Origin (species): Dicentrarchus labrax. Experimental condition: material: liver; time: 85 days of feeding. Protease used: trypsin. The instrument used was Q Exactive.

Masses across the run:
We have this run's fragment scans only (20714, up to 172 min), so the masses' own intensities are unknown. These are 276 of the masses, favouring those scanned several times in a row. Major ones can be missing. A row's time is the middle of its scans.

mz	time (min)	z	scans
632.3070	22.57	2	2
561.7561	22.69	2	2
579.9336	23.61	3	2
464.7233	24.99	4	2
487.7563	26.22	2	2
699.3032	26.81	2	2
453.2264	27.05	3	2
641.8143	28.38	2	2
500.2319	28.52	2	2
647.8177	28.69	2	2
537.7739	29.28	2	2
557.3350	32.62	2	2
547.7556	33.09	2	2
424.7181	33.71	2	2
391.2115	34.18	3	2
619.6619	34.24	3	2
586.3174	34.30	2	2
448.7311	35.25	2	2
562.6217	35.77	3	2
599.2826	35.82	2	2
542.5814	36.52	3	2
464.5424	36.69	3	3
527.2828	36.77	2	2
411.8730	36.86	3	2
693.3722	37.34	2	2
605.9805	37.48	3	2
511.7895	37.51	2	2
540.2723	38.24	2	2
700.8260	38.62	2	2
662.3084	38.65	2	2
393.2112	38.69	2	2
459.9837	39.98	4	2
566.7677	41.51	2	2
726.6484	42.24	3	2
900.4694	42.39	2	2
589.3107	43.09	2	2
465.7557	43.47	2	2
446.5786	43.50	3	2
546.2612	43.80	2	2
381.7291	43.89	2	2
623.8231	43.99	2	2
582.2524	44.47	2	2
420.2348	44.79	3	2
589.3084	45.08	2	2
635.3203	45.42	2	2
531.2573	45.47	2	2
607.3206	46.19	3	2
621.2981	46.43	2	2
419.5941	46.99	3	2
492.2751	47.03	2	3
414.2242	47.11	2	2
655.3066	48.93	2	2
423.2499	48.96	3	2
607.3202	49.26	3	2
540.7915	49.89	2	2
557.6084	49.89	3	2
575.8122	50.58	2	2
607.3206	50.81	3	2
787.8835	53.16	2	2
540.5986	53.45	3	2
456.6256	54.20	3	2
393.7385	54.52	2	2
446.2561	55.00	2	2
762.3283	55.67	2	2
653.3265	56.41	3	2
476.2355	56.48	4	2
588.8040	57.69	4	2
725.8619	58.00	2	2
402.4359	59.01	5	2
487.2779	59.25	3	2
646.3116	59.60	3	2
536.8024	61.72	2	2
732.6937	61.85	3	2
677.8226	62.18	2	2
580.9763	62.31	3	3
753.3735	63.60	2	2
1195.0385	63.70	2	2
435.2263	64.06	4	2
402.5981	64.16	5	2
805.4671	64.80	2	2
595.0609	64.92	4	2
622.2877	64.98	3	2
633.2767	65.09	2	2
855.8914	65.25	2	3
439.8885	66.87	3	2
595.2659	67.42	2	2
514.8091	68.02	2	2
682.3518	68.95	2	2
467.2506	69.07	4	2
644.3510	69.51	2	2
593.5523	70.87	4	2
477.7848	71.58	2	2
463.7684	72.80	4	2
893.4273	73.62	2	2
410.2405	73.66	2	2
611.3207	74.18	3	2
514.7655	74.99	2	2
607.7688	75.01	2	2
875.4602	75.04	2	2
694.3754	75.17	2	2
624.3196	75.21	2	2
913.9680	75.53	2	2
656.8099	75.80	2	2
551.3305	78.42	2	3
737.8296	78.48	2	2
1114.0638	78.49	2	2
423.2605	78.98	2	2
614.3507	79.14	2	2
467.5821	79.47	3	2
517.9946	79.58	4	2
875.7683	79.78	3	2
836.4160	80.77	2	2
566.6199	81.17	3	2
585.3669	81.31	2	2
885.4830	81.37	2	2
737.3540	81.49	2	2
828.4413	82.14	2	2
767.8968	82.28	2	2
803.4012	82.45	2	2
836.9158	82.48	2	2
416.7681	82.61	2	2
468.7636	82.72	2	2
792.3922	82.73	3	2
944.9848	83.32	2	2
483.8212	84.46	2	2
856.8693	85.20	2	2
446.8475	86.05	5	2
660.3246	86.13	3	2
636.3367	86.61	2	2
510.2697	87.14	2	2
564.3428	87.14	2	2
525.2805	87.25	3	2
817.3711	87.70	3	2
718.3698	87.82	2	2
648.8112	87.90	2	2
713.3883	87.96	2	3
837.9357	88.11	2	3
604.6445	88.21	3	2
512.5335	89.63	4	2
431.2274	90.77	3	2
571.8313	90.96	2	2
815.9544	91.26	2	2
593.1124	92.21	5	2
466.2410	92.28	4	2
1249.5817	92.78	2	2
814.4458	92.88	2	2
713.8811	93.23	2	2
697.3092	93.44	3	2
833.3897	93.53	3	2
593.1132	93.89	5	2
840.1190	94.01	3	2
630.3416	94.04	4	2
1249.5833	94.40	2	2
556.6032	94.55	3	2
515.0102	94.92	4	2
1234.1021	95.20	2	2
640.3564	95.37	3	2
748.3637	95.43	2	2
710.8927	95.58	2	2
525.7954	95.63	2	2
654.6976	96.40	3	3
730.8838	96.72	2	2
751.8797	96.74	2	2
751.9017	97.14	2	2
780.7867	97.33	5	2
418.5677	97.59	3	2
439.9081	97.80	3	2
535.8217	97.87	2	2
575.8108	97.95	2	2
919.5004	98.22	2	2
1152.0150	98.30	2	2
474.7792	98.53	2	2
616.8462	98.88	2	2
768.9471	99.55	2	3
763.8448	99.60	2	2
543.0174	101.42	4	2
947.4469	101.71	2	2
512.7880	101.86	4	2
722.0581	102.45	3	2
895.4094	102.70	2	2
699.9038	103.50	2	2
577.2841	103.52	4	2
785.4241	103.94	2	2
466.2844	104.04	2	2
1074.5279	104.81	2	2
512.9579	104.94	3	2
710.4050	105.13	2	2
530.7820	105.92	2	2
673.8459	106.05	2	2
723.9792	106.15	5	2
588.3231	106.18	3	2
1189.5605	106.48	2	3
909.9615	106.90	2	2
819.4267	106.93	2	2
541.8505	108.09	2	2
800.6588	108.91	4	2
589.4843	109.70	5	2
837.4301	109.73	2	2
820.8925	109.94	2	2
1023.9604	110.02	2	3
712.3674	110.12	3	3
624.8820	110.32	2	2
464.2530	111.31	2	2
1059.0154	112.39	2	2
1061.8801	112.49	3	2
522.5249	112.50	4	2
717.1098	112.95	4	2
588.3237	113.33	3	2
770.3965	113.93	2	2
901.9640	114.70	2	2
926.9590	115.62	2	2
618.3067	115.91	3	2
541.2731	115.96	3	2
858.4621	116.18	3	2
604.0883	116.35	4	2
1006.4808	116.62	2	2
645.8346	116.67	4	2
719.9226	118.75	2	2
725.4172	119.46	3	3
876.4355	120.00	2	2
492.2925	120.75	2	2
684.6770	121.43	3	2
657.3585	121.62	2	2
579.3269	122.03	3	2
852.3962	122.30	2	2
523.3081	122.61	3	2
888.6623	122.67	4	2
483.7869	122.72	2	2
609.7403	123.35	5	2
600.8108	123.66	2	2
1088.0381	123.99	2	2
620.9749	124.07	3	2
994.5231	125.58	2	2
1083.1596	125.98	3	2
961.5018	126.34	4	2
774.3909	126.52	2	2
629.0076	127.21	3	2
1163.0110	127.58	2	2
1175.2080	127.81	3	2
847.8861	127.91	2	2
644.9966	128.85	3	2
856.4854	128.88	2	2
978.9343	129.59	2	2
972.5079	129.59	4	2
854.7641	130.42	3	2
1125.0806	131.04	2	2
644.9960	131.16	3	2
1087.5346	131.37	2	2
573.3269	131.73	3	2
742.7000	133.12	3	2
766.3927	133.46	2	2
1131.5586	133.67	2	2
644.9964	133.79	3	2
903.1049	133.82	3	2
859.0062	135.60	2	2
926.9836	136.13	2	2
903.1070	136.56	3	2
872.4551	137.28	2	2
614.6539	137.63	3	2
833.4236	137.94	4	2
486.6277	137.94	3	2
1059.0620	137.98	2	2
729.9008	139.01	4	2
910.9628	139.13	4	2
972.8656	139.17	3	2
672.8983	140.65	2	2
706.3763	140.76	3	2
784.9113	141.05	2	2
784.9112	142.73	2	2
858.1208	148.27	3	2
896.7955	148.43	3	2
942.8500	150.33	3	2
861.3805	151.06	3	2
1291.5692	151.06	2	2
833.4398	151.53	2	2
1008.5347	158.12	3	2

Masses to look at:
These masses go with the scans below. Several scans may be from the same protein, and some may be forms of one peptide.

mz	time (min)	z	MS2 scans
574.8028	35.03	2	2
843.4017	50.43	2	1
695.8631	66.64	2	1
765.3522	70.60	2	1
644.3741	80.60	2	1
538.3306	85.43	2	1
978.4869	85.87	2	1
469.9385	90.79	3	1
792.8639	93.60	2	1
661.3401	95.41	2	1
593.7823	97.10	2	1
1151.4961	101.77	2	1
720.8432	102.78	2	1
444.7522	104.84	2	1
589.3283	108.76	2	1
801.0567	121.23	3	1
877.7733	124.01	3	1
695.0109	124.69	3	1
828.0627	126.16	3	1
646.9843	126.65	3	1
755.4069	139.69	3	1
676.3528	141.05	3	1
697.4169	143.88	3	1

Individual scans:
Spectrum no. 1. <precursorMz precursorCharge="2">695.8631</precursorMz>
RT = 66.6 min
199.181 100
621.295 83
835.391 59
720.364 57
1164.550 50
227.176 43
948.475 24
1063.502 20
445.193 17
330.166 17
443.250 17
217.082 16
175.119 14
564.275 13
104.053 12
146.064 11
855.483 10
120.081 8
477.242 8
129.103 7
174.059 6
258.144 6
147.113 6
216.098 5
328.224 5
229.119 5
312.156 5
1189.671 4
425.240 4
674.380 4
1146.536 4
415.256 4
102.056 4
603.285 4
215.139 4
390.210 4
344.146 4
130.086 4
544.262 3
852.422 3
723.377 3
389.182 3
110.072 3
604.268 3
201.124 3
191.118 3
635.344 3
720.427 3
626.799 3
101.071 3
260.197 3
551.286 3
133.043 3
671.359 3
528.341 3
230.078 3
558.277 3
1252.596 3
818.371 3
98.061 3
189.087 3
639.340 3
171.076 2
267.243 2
Best match: LITDLDVGSSTNR
Conf.: confident
Identified fragments:
  171.076 ST-H2O internal
  175.119 y1
  189.087 ST internal
  199.181 a2
  201.124 DL-CO internal
  215.139 IT internal
  216.098 TN internal
  217.082 TD internal
  227.176 b2
  229.119 DL internal
  312.156 ITD-H2O internal
  328.224 b3
  330.166 ITD internal
  344.146 DLD internal
  390.210 y3
  415.256 a4
  425.240 b4-H2O
  443.250 b4
  445.193 TDLD internal
  477.242 y4
  564.275 y5
  603.285 y6-H2O
  604.268 y6-NH3
  621.295 y6
  671.359 b6
  720.364 y7
  818.371 y8-NH3
  835.391 y8
  948.475 y9
  1063.502 y10
  1146.536 y11-H2O
  1164.550 y11

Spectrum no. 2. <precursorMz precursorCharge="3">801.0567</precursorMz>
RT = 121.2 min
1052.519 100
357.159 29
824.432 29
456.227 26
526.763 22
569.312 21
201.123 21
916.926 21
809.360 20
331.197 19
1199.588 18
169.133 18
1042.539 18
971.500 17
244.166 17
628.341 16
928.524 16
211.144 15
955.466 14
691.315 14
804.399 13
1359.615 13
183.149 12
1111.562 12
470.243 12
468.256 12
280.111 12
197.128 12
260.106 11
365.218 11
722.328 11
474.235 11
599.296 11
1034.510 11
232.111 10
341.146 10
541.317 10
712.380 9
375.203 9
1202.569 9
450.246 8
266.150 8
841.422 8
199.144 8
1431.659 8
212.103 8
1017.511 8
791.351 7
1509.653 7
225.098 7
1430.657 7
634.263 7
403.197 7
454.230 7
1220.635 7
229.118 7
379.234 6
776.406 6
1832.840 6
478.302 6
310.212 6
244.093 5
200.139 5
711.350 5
Best match: IPVC[Carbamidomethyl]VPTGFAC[Carbamidomethyl]FPNELMHSPK
Conf.: confident
Identified fragments:
  169.133 PV-CO internal
  183.149 a2
  197.128 PV internal
  211.144 b2
  212.103 PN internal
  225.098 HS internal
  232.111 VC[Carbamidomethyl]-CO internal
  244.093 NE internal
  244.166 y2
  260.106 VC[Carbamidomethyl] internal
  310.212 b3
  331.197 y3
  341.146 PNE internal
  357.159 PVC[Carbamidomethyl] internal
  403.197 PTGF internal
  450.246 y4-H2O
  454.230 PNEL internal
  456.227 PVC[Carbamidomethyl]V internal
  468.256 y4
  470.243 b4
  474.235 PTGFA internal
  526.763 y9 2+
  541.317 a5
  569.312 b5
  599.296 y5
  634.263 PTGFAC[Carbamidomethyl] internal
  712.380 y6
  722.328 PNELMH internal
  809.360 y14-NH3 2+
  824.432 b8
  841.422 y7
  916.926 y16 2+
  955.466 y8
  971.500 b9
  1034.510 y9-H2O
  1042.539 b10
  1052.519 y9
  1199.588 y10
  1202.569 b11
  1359.615 y11
  1430.657 y12
  1431.659 y12 M+1
  1832.840 y16

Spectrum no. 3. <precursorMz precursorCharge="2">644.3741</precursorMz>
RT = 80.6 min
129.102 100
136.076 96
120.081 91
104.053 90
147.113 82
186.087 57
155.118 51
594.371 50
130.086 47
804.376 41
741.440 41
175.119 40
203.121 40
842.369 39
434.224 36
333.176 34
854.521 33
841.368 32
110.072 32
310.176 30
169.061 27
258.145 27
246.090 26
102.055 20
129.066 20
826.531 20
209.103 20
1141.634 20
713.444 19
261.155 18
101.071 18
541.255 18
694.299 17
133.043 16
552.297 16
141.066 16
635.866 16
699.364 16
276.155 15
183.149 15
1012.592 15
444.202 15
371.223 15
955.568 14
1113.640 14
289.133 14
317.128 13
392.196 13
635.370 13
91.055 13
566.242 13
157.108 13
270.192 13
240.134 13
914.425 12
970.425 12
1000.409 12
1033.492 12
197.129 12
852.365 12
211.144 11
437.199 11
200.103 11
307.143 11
Best match: RLPLNFLTGEK
Conf.: confident
Identified fragments:
  102.055 Imm-E
  120.081 Imm-F
  129.102 y1-H2O
  130.086 y1-NH3
  147.113 y1
  258.145 y2-H2O
  270.192 b2
  276.155 y2
  333.176 y3
  371.223 b6 2+
  434.224 y4
  594.371 b5
  635.370 p-H2O 2+
  635.866 p-NH3 2+
  713.444 a6
  741.440 b6
  826.531 a7
  854.521 b7
  955.568 b8
  1012.592 b9
  1113.640 a10
  1141.634 b10

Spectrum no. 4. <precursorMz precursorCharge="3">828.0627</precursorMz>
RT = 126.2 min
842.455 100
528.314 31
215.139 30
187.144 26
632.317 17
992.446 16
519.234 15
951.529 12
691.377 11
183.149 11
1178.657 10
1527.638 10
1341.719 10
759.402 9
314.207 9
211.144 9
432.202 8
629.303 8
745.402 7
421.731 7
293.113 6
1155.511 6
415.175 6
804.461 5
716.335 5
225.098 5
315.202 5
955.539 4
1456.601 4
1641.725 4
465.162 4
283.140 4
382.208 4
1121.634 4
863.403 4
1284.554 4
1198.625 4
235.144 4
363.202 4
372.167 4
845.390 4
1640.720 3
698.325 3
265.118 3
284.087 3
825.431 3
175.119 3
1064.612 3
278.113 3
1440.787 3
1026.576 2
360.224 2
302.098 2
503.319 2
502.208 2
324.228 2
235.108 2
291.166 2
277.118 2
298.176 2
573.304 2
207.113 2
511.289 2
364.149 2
Best match: SHFSGLSFEYEGDAIPLLSPC[Carbamidomethyl]R
Conf.: confident
Identified fragments:
  175.119 y1
  183.149 IP-CO internal
  207.113 FS-CO internal
  211.144 IP internal
  225.098 b2
  235.108 FS internal
  265.118 EY-CO internal
  277.118 FE internal
  284.087 EGD-H2O internal
  293.113 EY internal
  298.176 LSP internal
  302.098 EGD internal
  314.207 LLS internal
  324.228 IPL internal
  364.149 SFE internal
  372.167 b3
  415.175 y3-NH3
  421.731 y7 2+
  432.202 y3
  465.162 YEGD internal
  502.208 y4-NH3
  519.234 y4
  629.303 b6
  632.317 y5
  698.325 b7-H2O
  716.335 b7
  745.402 y6
  825.431 y7-NH3
  842.455 y7
  845.390 b8-H2O
  863.403 b8
  955.539 y8
  992.446 b9
  1026.576 y9
  1155.511 b10
  1198.625 y11
  1284.554 b11
  1456.601 b13
  1527.638 b14
  1640.720 b15
  1641.725 b15 M+1

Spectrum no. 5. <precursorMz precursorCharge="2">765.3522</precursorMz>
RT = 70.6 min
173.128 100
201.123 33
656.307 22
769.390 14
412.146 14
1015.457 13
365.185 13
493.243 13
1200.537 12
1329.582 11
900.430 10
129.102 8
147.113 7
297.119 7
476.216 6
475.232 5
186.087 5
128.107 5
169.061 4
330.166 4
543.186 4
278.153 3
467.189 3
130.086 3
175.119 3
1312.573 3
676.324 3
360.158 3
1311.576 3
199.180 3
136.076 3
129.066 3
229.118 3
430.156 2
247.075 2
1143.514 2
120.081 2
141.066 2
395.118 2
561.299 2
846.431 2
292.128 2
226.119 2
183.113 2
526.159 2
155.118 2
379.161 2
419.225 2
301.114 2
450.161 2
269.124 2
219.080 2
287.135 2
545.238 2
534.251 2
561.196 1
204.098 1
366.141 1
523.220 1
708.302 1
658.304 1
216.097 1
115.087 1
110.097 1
Best match: TVEGQDMLYQSMK
Conf.: confident
Identified fragments:
  129.102 y1-H2O
  130.086 y1-NH3
  136.076 Imm-Y
  147.113 y1
  173.128 a2
  183.113 b2-H2O
  186.087 GQ internal
  201.123 b2
  216.097 QS internal
  219.080 SM internal
  229.118 VE internal
  247.075 DM internal
  278.153 y2
  292.128 YQ internal
  301.114 GQD internal
  330.166 b3
  360.158 DML internal
  365.185 y3
  379.161 YQS internal
  430.156 EGQD internal
  475.232 y4-H2O
  476.216 y4-NH3
  493.243 y4
  523.220 DMLY internal
  656.307 y5
  769.390 y6
  900.430 y7
  1015.457 y8
  1143.514 y9
  1200.537 y10
  1311.576 y11-H2O
  1312.573 y11-H2O M+1
  1329.582 y11

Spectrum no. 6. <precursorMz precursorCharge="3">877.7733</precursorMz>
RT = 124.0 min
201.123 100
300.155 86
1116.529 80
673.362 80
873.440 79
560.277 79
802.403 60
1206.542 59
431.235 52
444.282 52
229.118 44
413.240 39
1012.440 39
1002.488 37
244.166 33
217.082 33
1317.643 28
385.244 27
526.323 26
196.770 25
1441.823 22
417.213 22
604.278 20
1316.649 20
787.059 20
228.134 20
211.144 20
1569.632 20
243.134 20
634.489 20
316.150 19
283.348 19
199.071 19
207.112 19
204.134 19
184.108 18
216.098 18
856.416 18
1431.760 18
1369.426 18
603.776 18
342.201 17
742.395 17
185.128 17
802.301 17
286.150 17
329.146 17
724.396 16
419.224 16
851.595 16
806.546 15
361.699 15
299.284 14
Best match: AVELLSEVVQSC[Carbamidomethyl]SLNEAEIEQQR
Conf.: confident
Identified fragments:
  199.071 SE-H2O internal
  201.123 LS internal
  216.098 QS internal
  217.082 SE internal
  228.134 VQ internal
  229.118 VE internal
  243.134 EL internal
  286.150 y2-NH3
  300.155 b3
  316.150 SEV internal
  342.201 VEL internal
  385.244 a4
  413.240 b4
  431.235 y3
  526.323 b5
  560.277 y4
  673.362 y5
  724.396 b7-H2O
  742.395 b7
  802.403 y6
  856.416 y7-NH3
  873.440 y7
  1002.488 y8
  1116.529 y9
  1316.649 y11
  1317.643 y11 M+1

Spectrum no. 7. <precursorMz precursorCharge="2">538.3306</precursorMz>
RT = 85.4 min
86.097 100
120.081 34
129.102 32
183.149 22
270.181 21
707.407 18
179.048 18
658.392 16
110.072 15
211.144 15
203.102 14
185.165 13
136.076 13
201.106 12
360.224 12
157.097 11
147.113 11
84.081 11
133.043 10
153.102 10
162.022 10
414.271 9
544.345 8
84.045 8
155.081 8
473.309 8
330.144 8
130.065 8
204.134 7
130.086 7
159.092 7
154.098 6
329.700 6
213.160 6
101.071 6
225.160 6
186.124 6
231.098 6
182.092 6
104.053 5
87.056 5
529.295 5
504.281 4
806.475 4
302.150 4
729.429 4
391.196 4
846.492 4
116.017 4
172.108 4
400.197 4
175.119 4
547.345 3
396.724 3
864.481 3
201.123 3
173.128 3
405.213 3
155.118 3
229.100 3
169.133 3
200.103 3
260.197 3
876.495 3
Best match: GVLVYAIGVGK
Conf.: confident
Identified fragments:
  84.081 Imm-K-NH3
  86.097 Imm-L/I
  129.102 a2
  130.086 y1-NH3
  136.076 Imm-Y
  147.113 y1
  157.097 b2
  186.124 y2-H2O
  204.134 y2
  270.181 b3
  360.224 y4
  405.213 YAIG internal
  473.309 y5
  544.345 y6
  707.407 y7
  806.475 y8

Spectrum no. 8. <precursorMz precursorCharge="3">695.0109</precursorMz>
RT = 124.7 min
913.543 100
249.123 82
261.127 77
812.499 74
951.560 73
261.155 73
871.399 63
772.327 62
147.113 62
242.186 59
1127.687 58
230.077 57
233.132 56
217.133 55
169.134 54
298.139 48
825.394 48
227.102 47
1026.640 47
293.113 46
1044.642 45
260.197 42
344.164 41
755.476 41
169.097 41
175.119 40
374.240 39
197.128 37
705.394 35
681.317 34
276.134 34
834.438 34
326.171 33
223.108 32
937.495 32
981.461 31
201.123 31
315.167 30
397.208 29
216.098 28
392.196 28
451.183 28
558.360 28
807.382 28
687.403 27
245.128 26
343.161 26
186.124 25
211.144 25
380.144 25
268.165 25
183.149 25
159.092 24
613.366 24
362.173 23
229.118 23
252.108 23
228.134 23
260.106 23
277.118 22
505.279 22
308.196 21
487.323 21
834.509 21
Best match: APEVSQC[Carbamidomethyl]VFQSYEAILKN
Conf.: confident
Identified fragments:
  169.097 b2
  261.155 y2
  298.139 b3
  374.240 y3
  397.208 b4
  487.323 y4
  558.360 y5
  687.403 y6
  772.327 b7
  871.399 b8
  937.495 y8

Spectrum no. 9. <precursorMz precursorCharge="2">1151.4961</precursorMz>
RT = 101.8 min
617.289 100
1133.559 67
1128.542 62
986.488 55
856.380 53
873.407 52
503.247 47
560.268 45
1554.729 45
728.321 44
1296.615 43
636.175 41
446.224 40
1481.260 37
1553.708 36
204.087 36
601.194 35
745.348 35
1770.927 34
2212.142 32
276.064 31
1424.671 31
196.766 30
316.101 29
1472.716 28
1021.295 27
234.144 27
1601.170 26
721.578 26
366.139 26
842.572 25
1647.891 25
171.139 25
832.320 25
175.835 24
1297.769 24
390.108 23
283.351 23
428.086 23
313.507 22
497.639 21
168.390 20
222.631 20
Best match: IDC[Carbamidomethyl]DNMEQYFIQQGGGPDSK
Conf.: confident
Identified fragments:
  234.144 y2
  276.064 DC[Carbamidomethyl] internal
  390.108 C[Carbamidomethyl]DN internal
  446.224 y4
  503.247 y5
  560.268 y6
  601.194 b5-NH3
  617.289 y7
  728.321 y8-NH3
  745.348 y8
  856.380 y9-NH3
  873.407 y9
  986.488 y10
  1133.559 y11
  1296.615 y12
  1424.671 y13
  1553.708 y14

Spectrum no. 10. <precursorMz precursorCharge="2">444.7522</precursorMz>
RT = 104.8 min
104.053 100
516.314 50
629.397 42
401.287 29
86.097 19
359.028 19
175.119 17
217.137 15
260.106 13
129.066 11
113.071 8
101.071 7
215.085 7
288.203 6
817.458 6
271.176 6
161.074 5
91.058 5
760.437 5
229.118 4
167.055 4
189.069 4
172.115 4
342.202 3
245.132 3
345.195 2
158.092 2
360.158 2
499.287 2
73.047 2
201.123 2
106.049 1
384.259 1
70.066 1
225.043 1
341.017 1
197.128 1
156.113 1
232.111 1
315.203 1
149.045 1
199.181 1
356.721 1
Best match: AGMLDLLR
Conf.: confident
Identified fragments:
  86.097 Imm-L/I
  101.071 a2
  104.053 Imm-M
  129.066 b2
  158.092 y1-NH3
  161.074 GM-CO internal
  175.119 y1
  189.069 GM internal
  201.123 LD-CO internal
  217.137 ML-CO internal
  229.118 LD internal
  232.111 a3
  245.132 ML internal
  260.106 b3
  271.176 y2-NH3
  288.203 y2
  315.203 y5 2+
  342.202 LDL internal
  360.158 MLD internal
  384.259 y3-NH3
  401.287 y3
  499.287 y4-NH3
  516.314 y4
  629.397 y5
  760.437 y6
  817.458 y7

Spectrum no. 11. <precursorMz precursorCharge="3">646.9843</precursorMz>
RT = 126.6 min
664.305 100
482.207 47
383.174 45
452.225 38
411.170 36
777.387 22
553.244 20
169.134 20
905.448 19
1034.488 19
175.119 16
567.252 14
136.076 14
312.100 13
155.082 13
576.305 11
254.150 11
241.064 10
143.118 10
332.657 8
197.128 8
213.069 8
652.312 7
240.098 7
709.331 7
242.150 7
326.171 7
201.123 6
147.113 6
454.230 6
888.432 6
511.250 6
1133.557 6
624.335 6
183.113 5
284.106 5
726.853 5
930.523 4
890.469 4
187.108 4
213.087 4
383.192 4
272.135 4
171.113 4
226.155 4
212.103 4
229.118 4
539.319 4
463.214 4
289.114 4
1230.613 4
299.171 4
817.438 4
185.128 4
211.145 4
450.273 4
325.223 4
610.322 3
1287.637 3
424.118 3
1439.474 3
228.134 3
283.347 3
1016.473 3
Best match: C[Pyro-carbamidomethyl]PAVAAVGPVEQLPDYNR
Conf.: leaning
Identified fragments:
  136.076 Imm-Y
  143.118 AV-CO internal
  155.082 GP internal
  169.134 PV-CO internal
  171.113 AV internal
  175.119 y1
  197.128 PV internal
  201.123 VE-CO internal
  211.145 LP internal
  213.069 a2
  213.087 PD internal
  228.134 AVG internal
  229.118 VE internal
  241.064 b2
  242.150 QL internal
  254.150 VGP internal
  272.135 y2-NH3
  284.106 a3
  299.171 AAVG internal
  312.100 b3
  326.171 PVE internal
  332.657 y5 2+
  383.174 a4
  383.192 GPVE internal
  411.170 b4
  452.225 y3
  454.230 PVEQ internal
  482.207 b5
  553.244 b6
  567.252 y4
  652.312 b7
  664.305 y5
  709.331 b8
  777.387 y6
  905.448 b10
  1034.488 b11
  1133.557 y9
  1230.613 y10
  1287.637 y11

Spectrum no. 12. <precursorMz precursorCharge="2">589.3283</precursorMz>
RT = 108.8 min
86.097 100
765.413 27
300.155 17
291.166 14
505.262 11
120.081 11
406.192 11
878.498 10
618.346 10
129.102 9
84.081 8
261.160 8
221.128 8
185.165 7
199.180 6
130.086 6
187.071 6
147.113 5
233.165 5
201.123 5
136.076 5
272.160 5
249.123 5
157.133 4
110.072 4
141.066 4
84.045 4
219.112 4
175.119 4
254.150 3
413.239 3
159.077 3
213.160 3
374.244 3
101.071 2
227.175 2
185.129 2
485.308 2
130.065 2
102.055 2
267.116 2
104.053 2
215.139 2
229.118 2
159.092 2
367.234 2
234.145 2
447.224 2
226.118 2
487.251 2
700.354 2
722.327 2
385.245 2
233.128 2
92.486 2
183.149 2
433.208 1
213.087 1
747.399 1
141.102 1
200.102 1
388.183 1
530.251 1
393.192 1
Best match: ADIIFLVDGSK
Conf.: confident
Identified fragments:
  84.081 Imm-K-NH3
  86.097 Imm-L/I
  120.081 Imm-F
  129.102 y1-H2O
  130.086 y1-NH3
  147.113 y1
  159.077 a2
  185.165 LV-CO internal
  187.071 b2
  199.180 II-CO internal
  201.123 DI-CO internal
  213.160 LV internal
  227.175 II internal
  229.118 DI internal
  233.165 IF-CO internal
  234.145 y2
  261.160 IF internal
  272.160 a3
  291.166 y3
  300.155 b3
  374.244 IIF internal
  385.245 a4
  388.183 y4-H2O
  406.192 y4
  413.239 b4
  487.251 y5-H2O
  505.262 y5
  618.346 y6
  747.399 y7-H2O
  765.413 y7
  878.498 y8

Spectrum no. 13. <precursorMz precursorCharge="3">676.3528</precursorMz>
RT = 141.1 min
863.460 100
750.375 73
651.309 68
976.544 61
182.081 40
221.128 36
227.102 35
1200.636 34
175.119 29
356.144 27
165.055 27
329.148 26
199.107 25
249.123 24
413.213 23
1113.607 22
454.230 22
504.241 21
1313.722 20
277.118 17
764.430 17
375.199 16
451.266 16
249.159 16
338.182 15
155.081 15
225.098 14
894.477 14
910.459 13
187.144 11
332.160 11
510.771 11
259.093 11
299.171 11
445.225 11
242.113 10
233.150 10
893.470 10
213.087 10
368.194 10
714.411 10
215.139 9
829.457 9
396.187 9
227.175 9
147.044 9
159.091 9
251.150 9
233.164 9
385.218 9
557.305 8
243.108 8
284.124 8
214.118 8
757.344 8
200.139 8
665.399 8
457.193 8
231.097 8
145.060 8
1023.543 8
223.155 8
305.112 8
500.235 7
Best match: SGPEETLLSHLLVFEAER
Conf.: confident
Identified fragments:
  145.060 b2
  155.081 GP internal
  175.119 y1
  187.144 TL-CO internal
  199.107 PE-CO internal
  213.087 ET-H2O internal
  214.118 a3
  215.139 TL internal
  223.155 HL-CO internal
  225.098 SH internal
  227.102 PE internal
  227.175 LL internal
  231.097 ET internal
  242.113 b3
  249.123 FE-CO internal
  251.150 HL internal
  259.093 EE internal
  277.118 FE internal
  284.124 GPE internal
  338.182 LSH internal
  356.144 PEE internal
  375.199 y3
  451.266 LLSH internal
  457.193 PEET internal
  504.241 y4
  557.305 y9 2+
  651.309 y5
  750.375 y6
  764.430 y13 2+
  863.460 y7
  893.470 y15 2+
  976.544 y8
  1113.607 y9
  1200.636 y10
  1313.722 y11

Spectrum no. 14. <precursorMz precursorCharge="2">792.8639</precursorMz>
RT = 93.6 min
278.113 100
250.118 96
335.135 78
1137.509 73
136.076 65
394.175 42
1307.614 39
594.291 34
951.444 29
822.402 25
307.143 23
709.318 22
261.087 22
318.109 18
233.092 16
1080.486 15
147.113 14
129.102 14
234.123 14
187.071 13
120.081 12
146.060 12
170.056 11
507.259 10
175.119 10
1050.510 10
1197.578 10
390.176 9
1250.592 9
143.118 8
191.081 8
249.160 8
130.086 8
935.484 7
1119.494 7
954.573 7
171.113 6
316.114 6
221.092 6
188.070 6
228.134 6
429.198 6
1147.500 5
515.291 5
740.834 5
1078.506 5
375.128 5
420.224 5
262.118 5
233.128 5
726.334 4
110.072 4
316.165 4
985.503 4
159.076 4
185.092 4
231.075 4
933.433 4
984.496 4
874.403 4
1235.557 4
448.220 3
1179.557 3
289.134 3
Best match: NYGLGEELDSLSC[Carbamidomethyl]K
Conf.: confident
Identified fragments:
  129.102 y1-H2O
  130.086 y1-NH3
  136.076 Imm-Y
  143.118 GL-CO internal
  147.113 y1
  159.076 GE-CO internal
  171.113 GL internal
  187.071 GE internal
  221.092 YG internal
  228.134 GLG internal
  250.118 a2
  261.087 b2-NH3
  278.113 b2
  289.134 y2-H2O
  307.143 y2
  316.114 GEE internal
  318.109 b3-NH3
  335.135 b3
  394.175 y3
  420.224 a4
  429.198 LGEE internal
  448.220 b4
  507.259 y4
  594.291 y5
  709.318 y6
  822.402 y7
  933.433 y8-H2O
  951.444 y8
  1080.486 y9
  1119.494 y10-H2O
  1137.509 y10
  1250.592 y11
  1307.614 y12

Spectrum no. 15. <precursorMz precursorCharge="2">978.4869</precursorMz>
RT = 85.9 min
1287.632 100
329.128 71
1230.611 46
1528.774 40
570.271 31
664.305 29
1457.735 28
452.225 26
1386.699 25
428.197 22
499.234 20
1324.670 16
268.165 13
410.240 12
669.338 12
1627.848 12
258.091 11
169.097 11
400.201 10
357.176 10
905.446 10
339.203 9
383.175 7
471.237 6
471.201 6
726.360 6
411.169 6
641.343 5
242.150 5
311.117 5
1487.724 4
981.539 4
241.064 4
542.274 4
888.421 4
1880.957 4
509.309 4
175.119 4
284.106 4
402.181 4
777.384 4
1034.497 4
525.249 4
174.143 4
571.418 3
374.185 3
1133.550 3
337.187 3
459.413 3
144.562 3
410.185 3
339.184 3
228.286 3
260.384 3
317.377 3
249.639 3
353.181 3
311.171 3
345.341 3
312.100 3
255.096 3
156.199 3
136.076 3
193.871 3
Best match: C[Carbamidomethyl]PAVAAVGPVEQLPDYNR
Conf.: confident
Identified fragments:
  136.076 Imm-Y
  169.097 PA internal
  175.119 y1
  242.150 QL internal
  258.091 b2
  268.165 PAV internal
  311.117 b3-H2O
  329.128 b3
  339.203 QLP internal
  357.176 VEQ internal
  400.201 a4
  410.185 b4-H2O
  410.240 PAVAA internal
  428.197 b4
  452.225 y3
  471.237 a5
  499.234 b5
  509.309 PAVAAV internal
  542.274 a6
  570.271 b6
  641.343 a7
  664.305 y5
  669.338 b7
  726.360 b8
  777.384 y6
  888.421 y7-NH3
  905.446 y7
  1034.497 y8
  1133.550 y9
  1230.611 y10
  1287.632 y11
  1386.699 y12
  1457.735 y13
  1487.724 b15-NH3
  1528.774 y14
  1627.848 y15

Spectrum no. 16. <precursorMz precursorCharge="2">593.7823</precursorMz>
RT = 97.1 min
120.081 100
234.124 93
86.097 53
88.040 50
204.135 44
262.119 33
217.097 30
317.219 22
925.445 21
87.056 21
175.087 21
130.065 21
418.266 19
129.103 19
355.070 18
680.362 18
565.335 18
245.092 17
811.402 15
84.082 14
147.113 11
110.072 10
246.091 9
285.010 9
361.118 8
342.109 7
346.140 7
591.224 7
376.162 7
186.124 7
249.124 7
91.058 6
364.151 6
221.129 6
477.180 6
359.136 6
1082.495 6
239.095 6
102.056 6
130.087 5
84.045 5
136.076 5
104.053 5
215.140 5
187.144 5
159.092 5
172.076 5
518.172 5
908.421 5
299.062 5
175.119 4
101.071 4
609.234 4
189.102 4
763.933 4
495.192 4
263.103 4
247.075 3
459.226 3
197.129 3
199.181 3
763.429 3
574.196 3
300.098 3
Best match: unassigned

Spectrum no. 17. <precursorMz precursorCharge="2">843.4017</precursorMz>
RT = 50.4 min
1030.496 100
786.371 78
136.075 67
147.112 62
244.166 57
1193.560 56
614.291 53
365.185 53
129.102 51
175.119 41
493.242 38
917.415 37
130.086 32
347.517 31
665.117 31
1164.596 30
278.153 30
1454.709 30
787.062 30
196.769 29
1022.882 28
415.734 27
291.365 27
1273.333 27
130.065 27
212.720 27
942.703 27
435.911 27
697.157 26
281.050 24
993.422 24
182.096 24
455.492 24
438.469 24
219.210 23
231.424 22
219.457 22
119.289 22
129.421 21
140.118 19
Against scan 5, the neutral mass is about 156.10 Da heavier. Shared peaks include that scan's y1, y2, y3 and y4.
Best match: RTVEGQDMLYQSMK
Conf.: confident
Identified fragments:
  129.102 y1-H2O
  130.086 y1-NH3
  136.075 Imm-Y
  147.112 y1
  278.153 y2
  365.185 y3
  493.242 y4
  786.371 b7
  917.415 b8
  1030.496 b9
  1193.560 b10

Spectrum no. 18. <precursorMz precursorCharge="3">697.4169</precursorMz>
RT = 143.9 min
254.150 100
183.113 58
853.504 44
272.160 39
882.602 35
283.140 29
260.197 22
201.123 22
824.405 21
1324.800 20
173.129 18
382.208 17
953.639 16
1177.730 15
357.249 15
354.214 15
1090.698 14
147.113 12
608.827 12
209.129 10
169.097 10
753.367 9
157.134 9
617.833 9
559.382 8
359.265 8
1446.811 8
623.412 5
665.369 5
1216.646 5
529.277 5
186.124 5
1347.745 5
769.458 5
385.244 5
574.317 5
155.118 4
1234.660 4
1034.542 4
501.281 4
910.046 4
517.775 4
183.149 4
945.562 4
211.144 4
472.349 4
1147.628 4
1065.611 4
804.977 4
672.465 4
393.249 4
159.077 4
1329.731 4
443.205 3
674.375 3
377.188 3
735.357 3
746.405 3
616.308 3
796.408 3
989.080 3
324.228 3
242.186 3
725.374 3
Best match: LSALPANVFSHAPLLSLVLK
Conf.: confident
Identified fragments:
  147.113 y1
  159.077 SA internal
  169.097 PA internal
  173.129 a2
  183.113 b2-H2O
  183.149 LP-CO internal
  201.123 b2
  211.144 LP internal
  242.186 y2-H2O
  254.150 b3-H2O
  260.197 y2
  272.160 b3
  283.140 PAN internal
  324.228 PLL internal
  357.249 a4
  359.265 y3
  382.208 PANV internal
  385.244 b4
  443.205 FSHA internal
  472.349 y4
  529.277 PANVF internal
  559.382 y5
  616.308 PANVFS internal
  623.412 PLLSLV internal
  672.465 y6
  769.458 y14 2+
  804.977 y15 2+
  853.504 y16 2+
  882.602 y8
  910.046 y17 2+
  945.562 y18 2+
  953.639 y9
  989.080 y19 2+
  1090.698 y10
  1177.730 y11
  1324.800 y12

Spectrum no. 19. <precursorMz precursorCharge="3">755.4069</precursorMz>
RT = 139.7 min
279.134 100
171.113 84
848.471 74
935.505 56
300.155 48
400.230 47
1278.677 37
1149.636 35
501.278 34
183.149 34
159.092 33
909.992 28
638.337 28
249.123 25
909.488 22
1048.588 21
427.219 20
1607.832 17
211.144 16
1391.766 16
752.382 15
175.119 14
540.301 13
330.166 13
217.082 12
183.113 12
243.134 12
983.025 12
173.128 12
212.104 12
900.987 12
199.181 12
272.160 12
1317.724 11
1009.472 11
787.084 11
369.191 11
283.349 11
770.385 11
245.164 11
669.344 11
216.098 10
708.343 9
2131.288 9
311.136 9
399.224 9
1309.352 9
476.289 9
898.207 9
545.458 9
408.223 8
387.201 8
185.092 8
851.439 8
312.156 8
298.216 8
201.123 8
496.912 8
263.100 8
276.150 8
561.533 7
Best match: GIEFPLSELETLSPIHTPQR
Conf.: fairly confident
Identified fragments:
  171.113 b2
  173.128 LS-CO internal
  175.119 y1
  183.113 LS-H2O internal
  183.149 PL-CO internal
  185.092 SP internal
  201.123 LS internal
  211.144 PL internal
  217.082 SE internal
  243.134 IE internal
  272.160 a3
  300.155 b3
  312.156 LSE-H2O internal
  330.166 LSE internal
  399.224 TLSP internal
  400.230 y3
  427.219 PLSE internal
  501.278 y4
  540.301 PLSEL internal
  638.337 y5
  669.344 PLSELE internal
  848.471 y7
  909.488 y16 2+
  909.992 y16 2+ M+1
  935.505 y8
  983.025 y17 2+
  1048.588 y9
  1149.636 y10
  1278.677 y11
  1391.766 y12
  1607.832 y14

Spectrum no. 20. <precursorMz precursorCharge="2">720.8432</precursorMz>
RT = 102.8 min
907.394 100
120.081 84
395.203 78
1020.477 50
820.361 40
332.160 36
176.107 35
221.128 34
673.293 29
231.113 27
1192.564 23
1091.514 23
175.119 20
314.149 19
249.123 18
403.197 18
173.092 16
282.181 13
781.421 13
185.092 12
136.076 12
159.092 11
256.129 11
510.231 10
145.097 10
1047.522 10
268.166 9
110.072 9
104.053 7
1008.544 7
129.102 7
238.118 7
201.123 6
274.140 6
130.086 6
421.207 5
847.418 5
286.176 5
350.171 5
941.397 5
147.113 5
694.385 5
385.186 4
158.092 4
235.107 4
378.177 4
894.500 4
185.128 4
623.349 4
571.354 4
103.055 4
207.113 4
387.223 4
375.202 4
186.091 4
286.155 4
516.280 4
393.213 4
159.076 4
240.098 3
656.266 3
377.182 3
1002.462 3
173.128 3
Best match: none found

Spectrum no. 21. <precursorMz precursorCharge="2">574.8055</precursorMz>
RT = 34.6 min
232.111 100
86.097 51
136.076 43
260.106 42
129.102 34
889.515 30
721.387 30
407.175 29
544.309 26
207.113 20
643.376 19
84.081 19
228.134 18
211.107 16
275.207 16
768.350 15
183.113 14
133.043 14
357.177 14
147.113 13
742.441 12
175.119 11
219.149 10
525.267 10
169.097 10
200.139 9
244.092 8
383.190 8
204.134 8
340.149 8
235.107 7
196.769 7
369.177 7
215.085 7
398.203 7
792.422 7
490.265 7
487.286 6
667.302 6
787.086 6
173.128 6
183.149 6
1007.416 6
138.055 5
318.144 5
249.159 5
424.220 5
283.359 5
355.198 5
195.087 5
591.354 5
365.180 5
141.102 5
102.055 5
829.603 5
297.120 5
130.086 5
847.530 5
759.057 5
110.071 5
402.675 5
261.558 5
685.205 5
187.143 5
Best match: LNEAPVTGYGK
Conf.: fairly confident
Identified fragments:
  84.081 Imm-K-NH3
  86.097 Imm-L/I
  102.055 Imm-E
  129.102 y1-H2O
  130.086 y1-NH3
  136.076 Imm-Y
  147.113 y1
  200.139 a2
  204.134 y2
  211.107 b2-NH3
  228.134 b2
  340.149 b3-NH3
  355.198 PVTG internal
  357.177 b3
  424.220 y4
  525.267 b5
  721.387 y7
  792.422 y8
Likely co-fragmented peptide: C[Carbamidomethyl]VFVVGPDKK, 2+, precursor 574.81. Ions: b2 260.106, y2 275.207, b3 407.175, y4 487.286, y5 544.309, y6 643.376, y7 742.441, y8 889.515

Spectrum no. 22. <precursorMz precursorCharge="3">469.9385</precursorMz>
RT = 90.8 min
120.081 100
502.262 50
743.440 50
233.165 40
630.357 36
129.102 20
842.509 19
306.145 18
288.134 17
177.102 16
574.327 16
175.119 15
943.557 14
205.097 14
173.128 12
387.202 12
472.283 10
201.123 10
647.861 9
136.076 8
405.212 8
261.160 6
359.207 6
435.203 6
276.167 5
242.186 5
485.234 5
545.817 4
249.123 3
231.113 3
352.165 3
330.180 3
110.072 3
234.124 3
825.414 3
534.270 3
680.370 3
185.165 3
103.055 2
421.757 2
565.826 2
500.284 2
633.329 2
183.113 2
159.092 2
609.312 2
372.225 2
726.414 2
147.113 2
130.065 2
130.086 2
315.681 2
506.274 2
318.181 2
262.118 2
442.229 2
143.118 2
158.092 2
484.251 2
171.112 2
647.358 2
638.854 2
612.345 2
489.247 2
Best match: LFGFTVLKPTER
Conf.: confident
Identified fragments:
  120.081 Imm-F
  158.092 y1-NH3
  173.128 TV-CO internal
  175.119 y1
  177.102 FG-CO internal
  183.113 TV-H2O internal
  201.123 TV internal
  205.097 FG internal
  231.113 FT-H2O internal
  233.165 a2
  242.186 LK internal
  249.123 FT internal
  261.160 b2
  288.134 GFT-H2O internal
  306.145 GFT internal
  315.681 y5 2+
  318.181 b3
  352.165 FGF internal
  372.225 y6 2+
  387.202 y3-H2O
  405.212 y3
  421.757 y7 2+
  472.283 y8 2+
  484.251 y4-H2O
  485.234 y4-NH3
  502.262 y4
  545.817 y9 2+
  574.327 y10 2+
  612.345 y5-H2O
  630.357 y5
  638.854 y11-H2O 2+
  647.358 b6-H2O
  647.861 y11 2+
  726.414 y6-NH3
  743.440 y6
  842.509 y7
  943.557 y8

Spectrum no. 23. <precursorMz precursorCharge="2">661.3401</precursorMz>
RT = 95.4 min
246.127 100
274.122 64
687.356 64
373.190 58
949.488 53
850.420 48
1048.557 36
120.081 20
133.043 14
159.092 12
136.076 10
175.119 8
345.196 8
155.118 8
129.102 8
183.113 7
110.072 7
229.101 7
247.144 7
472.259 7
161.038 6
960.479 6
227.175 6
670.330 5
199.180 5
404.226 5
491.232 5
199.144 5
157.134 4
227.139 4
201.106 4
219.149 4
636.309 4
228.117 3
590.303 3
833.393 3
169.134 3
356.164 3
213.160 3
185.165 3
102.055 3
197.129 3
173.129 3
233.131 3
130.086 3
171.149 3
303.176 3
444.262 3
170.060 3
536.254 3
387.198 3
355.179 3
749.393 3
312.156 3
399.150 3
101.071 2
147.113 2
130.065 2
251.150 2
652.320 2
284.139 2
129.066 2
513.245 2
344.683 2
Best match: C[Carbamidomethyl]LVVYPWTQR
Conf.: confident
Identified fragments:
  101.071 Imm-Q
  133.043 a1
  136.076 Imm-Y
  159.092 Imm-W
  171.149 VV-CO internal
  175.119 y1
  185.165 LV-CO internal
  199.144 VV internal
  213.160 LV internal
  246.127 a2
  274.122 b2
  284.139 PW internal
  303.176 y2
  345.196 a3
  355.179 b3-H2O
  373.190 b3
  387.198 y3-NH3
  404.226 y3
  444.262 a4
  472.259 b4
  513.245 PWTQ internal
  590.303 y4
  670.330 y5-NH3
  687.356 y5
  833.393 y6-NH3
  850.420 y6
  949.488 y7
  1048.557 y8

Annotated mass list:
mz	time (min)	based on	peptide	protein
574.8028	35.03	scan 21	LNEAPVTGYGK	st3gal3b
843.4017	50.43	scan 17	RTVEGQDMLYQSMK	ap1b1
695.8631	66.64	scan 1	LITDLDVGSSTNR	Collagen type VI alpha 6 chain (A0A8P4G331)
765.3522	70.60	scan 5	TVEGQDMLYQSMK	ap1b1
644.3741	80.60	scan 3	RLPLNFLTGEK	naa15a
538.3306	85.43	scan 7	GVLVYAIGVGK	Collagen type VI alpha 6 chain (A0A8P4G331)
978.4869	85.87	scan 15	C[Carbamidomethyl]PAVAAVGPVEQLPDYNR	QCR1
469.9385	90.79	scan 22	LFGFTVLKPTER	Amine oxidase domain-containing protein (A0A8C4GF14)
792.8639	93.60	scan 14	NYGLGEELDSLSC[Carbamidomethyl]K	st3gal3b
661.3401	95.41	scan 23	C[Carbamidomethyl]LVVYPWTQR	Hemoglobin, beta embryonic 1.3 (A0A1L6V015) (or a close relative)
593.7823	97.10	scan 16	not assigned	-
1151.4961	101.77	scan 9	IDC[Carbamidomethyl]DNMEQYFIQQGGGPDSK	ddx1
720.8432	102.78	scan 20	not assigned	-
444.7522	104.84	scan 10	AGMLDLLR	Histamine N-methyltransferase (A0A8C4NUR8)
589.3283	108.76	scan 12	ADIIFLVDGSK	Collagen type VI alpha 6 chain (A0A8P4G331)
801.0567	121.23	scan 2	IPVC[Carbamidomethyl]VPTGFAC[Carbamidomethyl]FPNELMHSPK	ephx1
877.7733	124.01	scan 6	AVELLSEVVQSC[Carbamidomethyl]SLNEAEIEQQR	QCR1
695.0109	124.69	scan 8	APEVSQC[Carbamidomethyl]VFQSYEAILKN	ap1b1
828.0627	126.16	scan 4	SHFSGLSFEYEGDAIPLLSPC[Carbamidomethyl]R	QCR1
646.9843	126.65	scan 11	C[Pyro-carbamidomethyl]PAVAAVGPVEQLPDYNR (uncertain)	QCR1, if the peptide is right
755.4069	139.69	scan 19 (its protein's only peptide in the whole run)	GIEFPLSELETLSPIHTPQR	Target of myb1 like 2 membrane trafficking protein (A0A8P4GNE0) (rests on one peptide)
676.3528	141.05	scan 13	SGPEETLLSHLLVFEAER	Uncharacterized protein (A0A8P4G6Q0)
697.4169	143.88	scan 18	LSALPANVFSHAPLLSLVLK	LRRCT domain-containing protein (A0A8C4H426)

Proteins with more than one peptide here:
- Scans 1, 7 and 12: 3 peptides of Collagen type VI alpha 6 chain (LOC127362986, A0A8P4G331). These scans cover residues 251-263, 928-938 and 987-997 of its 2481 residues.
- Scans 4, 6 and 15: 3 peptides of Mitochondrial-processing peptidase subunit beta (QCR1, E6ZFV8). These scans cover residues 141-163, 246-267 and 451-468 of its 478 residues. Scan 11 may belong here too.
- Scans 5, 8 and 17: 3 peptides of AP complex subunit beta (ap1b1, A0A8C4IGX0). These scans cover residues 944-957 and 985-1002 of its 1002 residues.
- Scans 14 and 21: 2 peptides of CMP-N-acetylneuraminate-beta-1,4-galactoside alpha-2,3-sialyltransferase (st3gal3b, A0A8C4EPT1). These scans cover residues 161-174 and 203-213 of its 391 residues.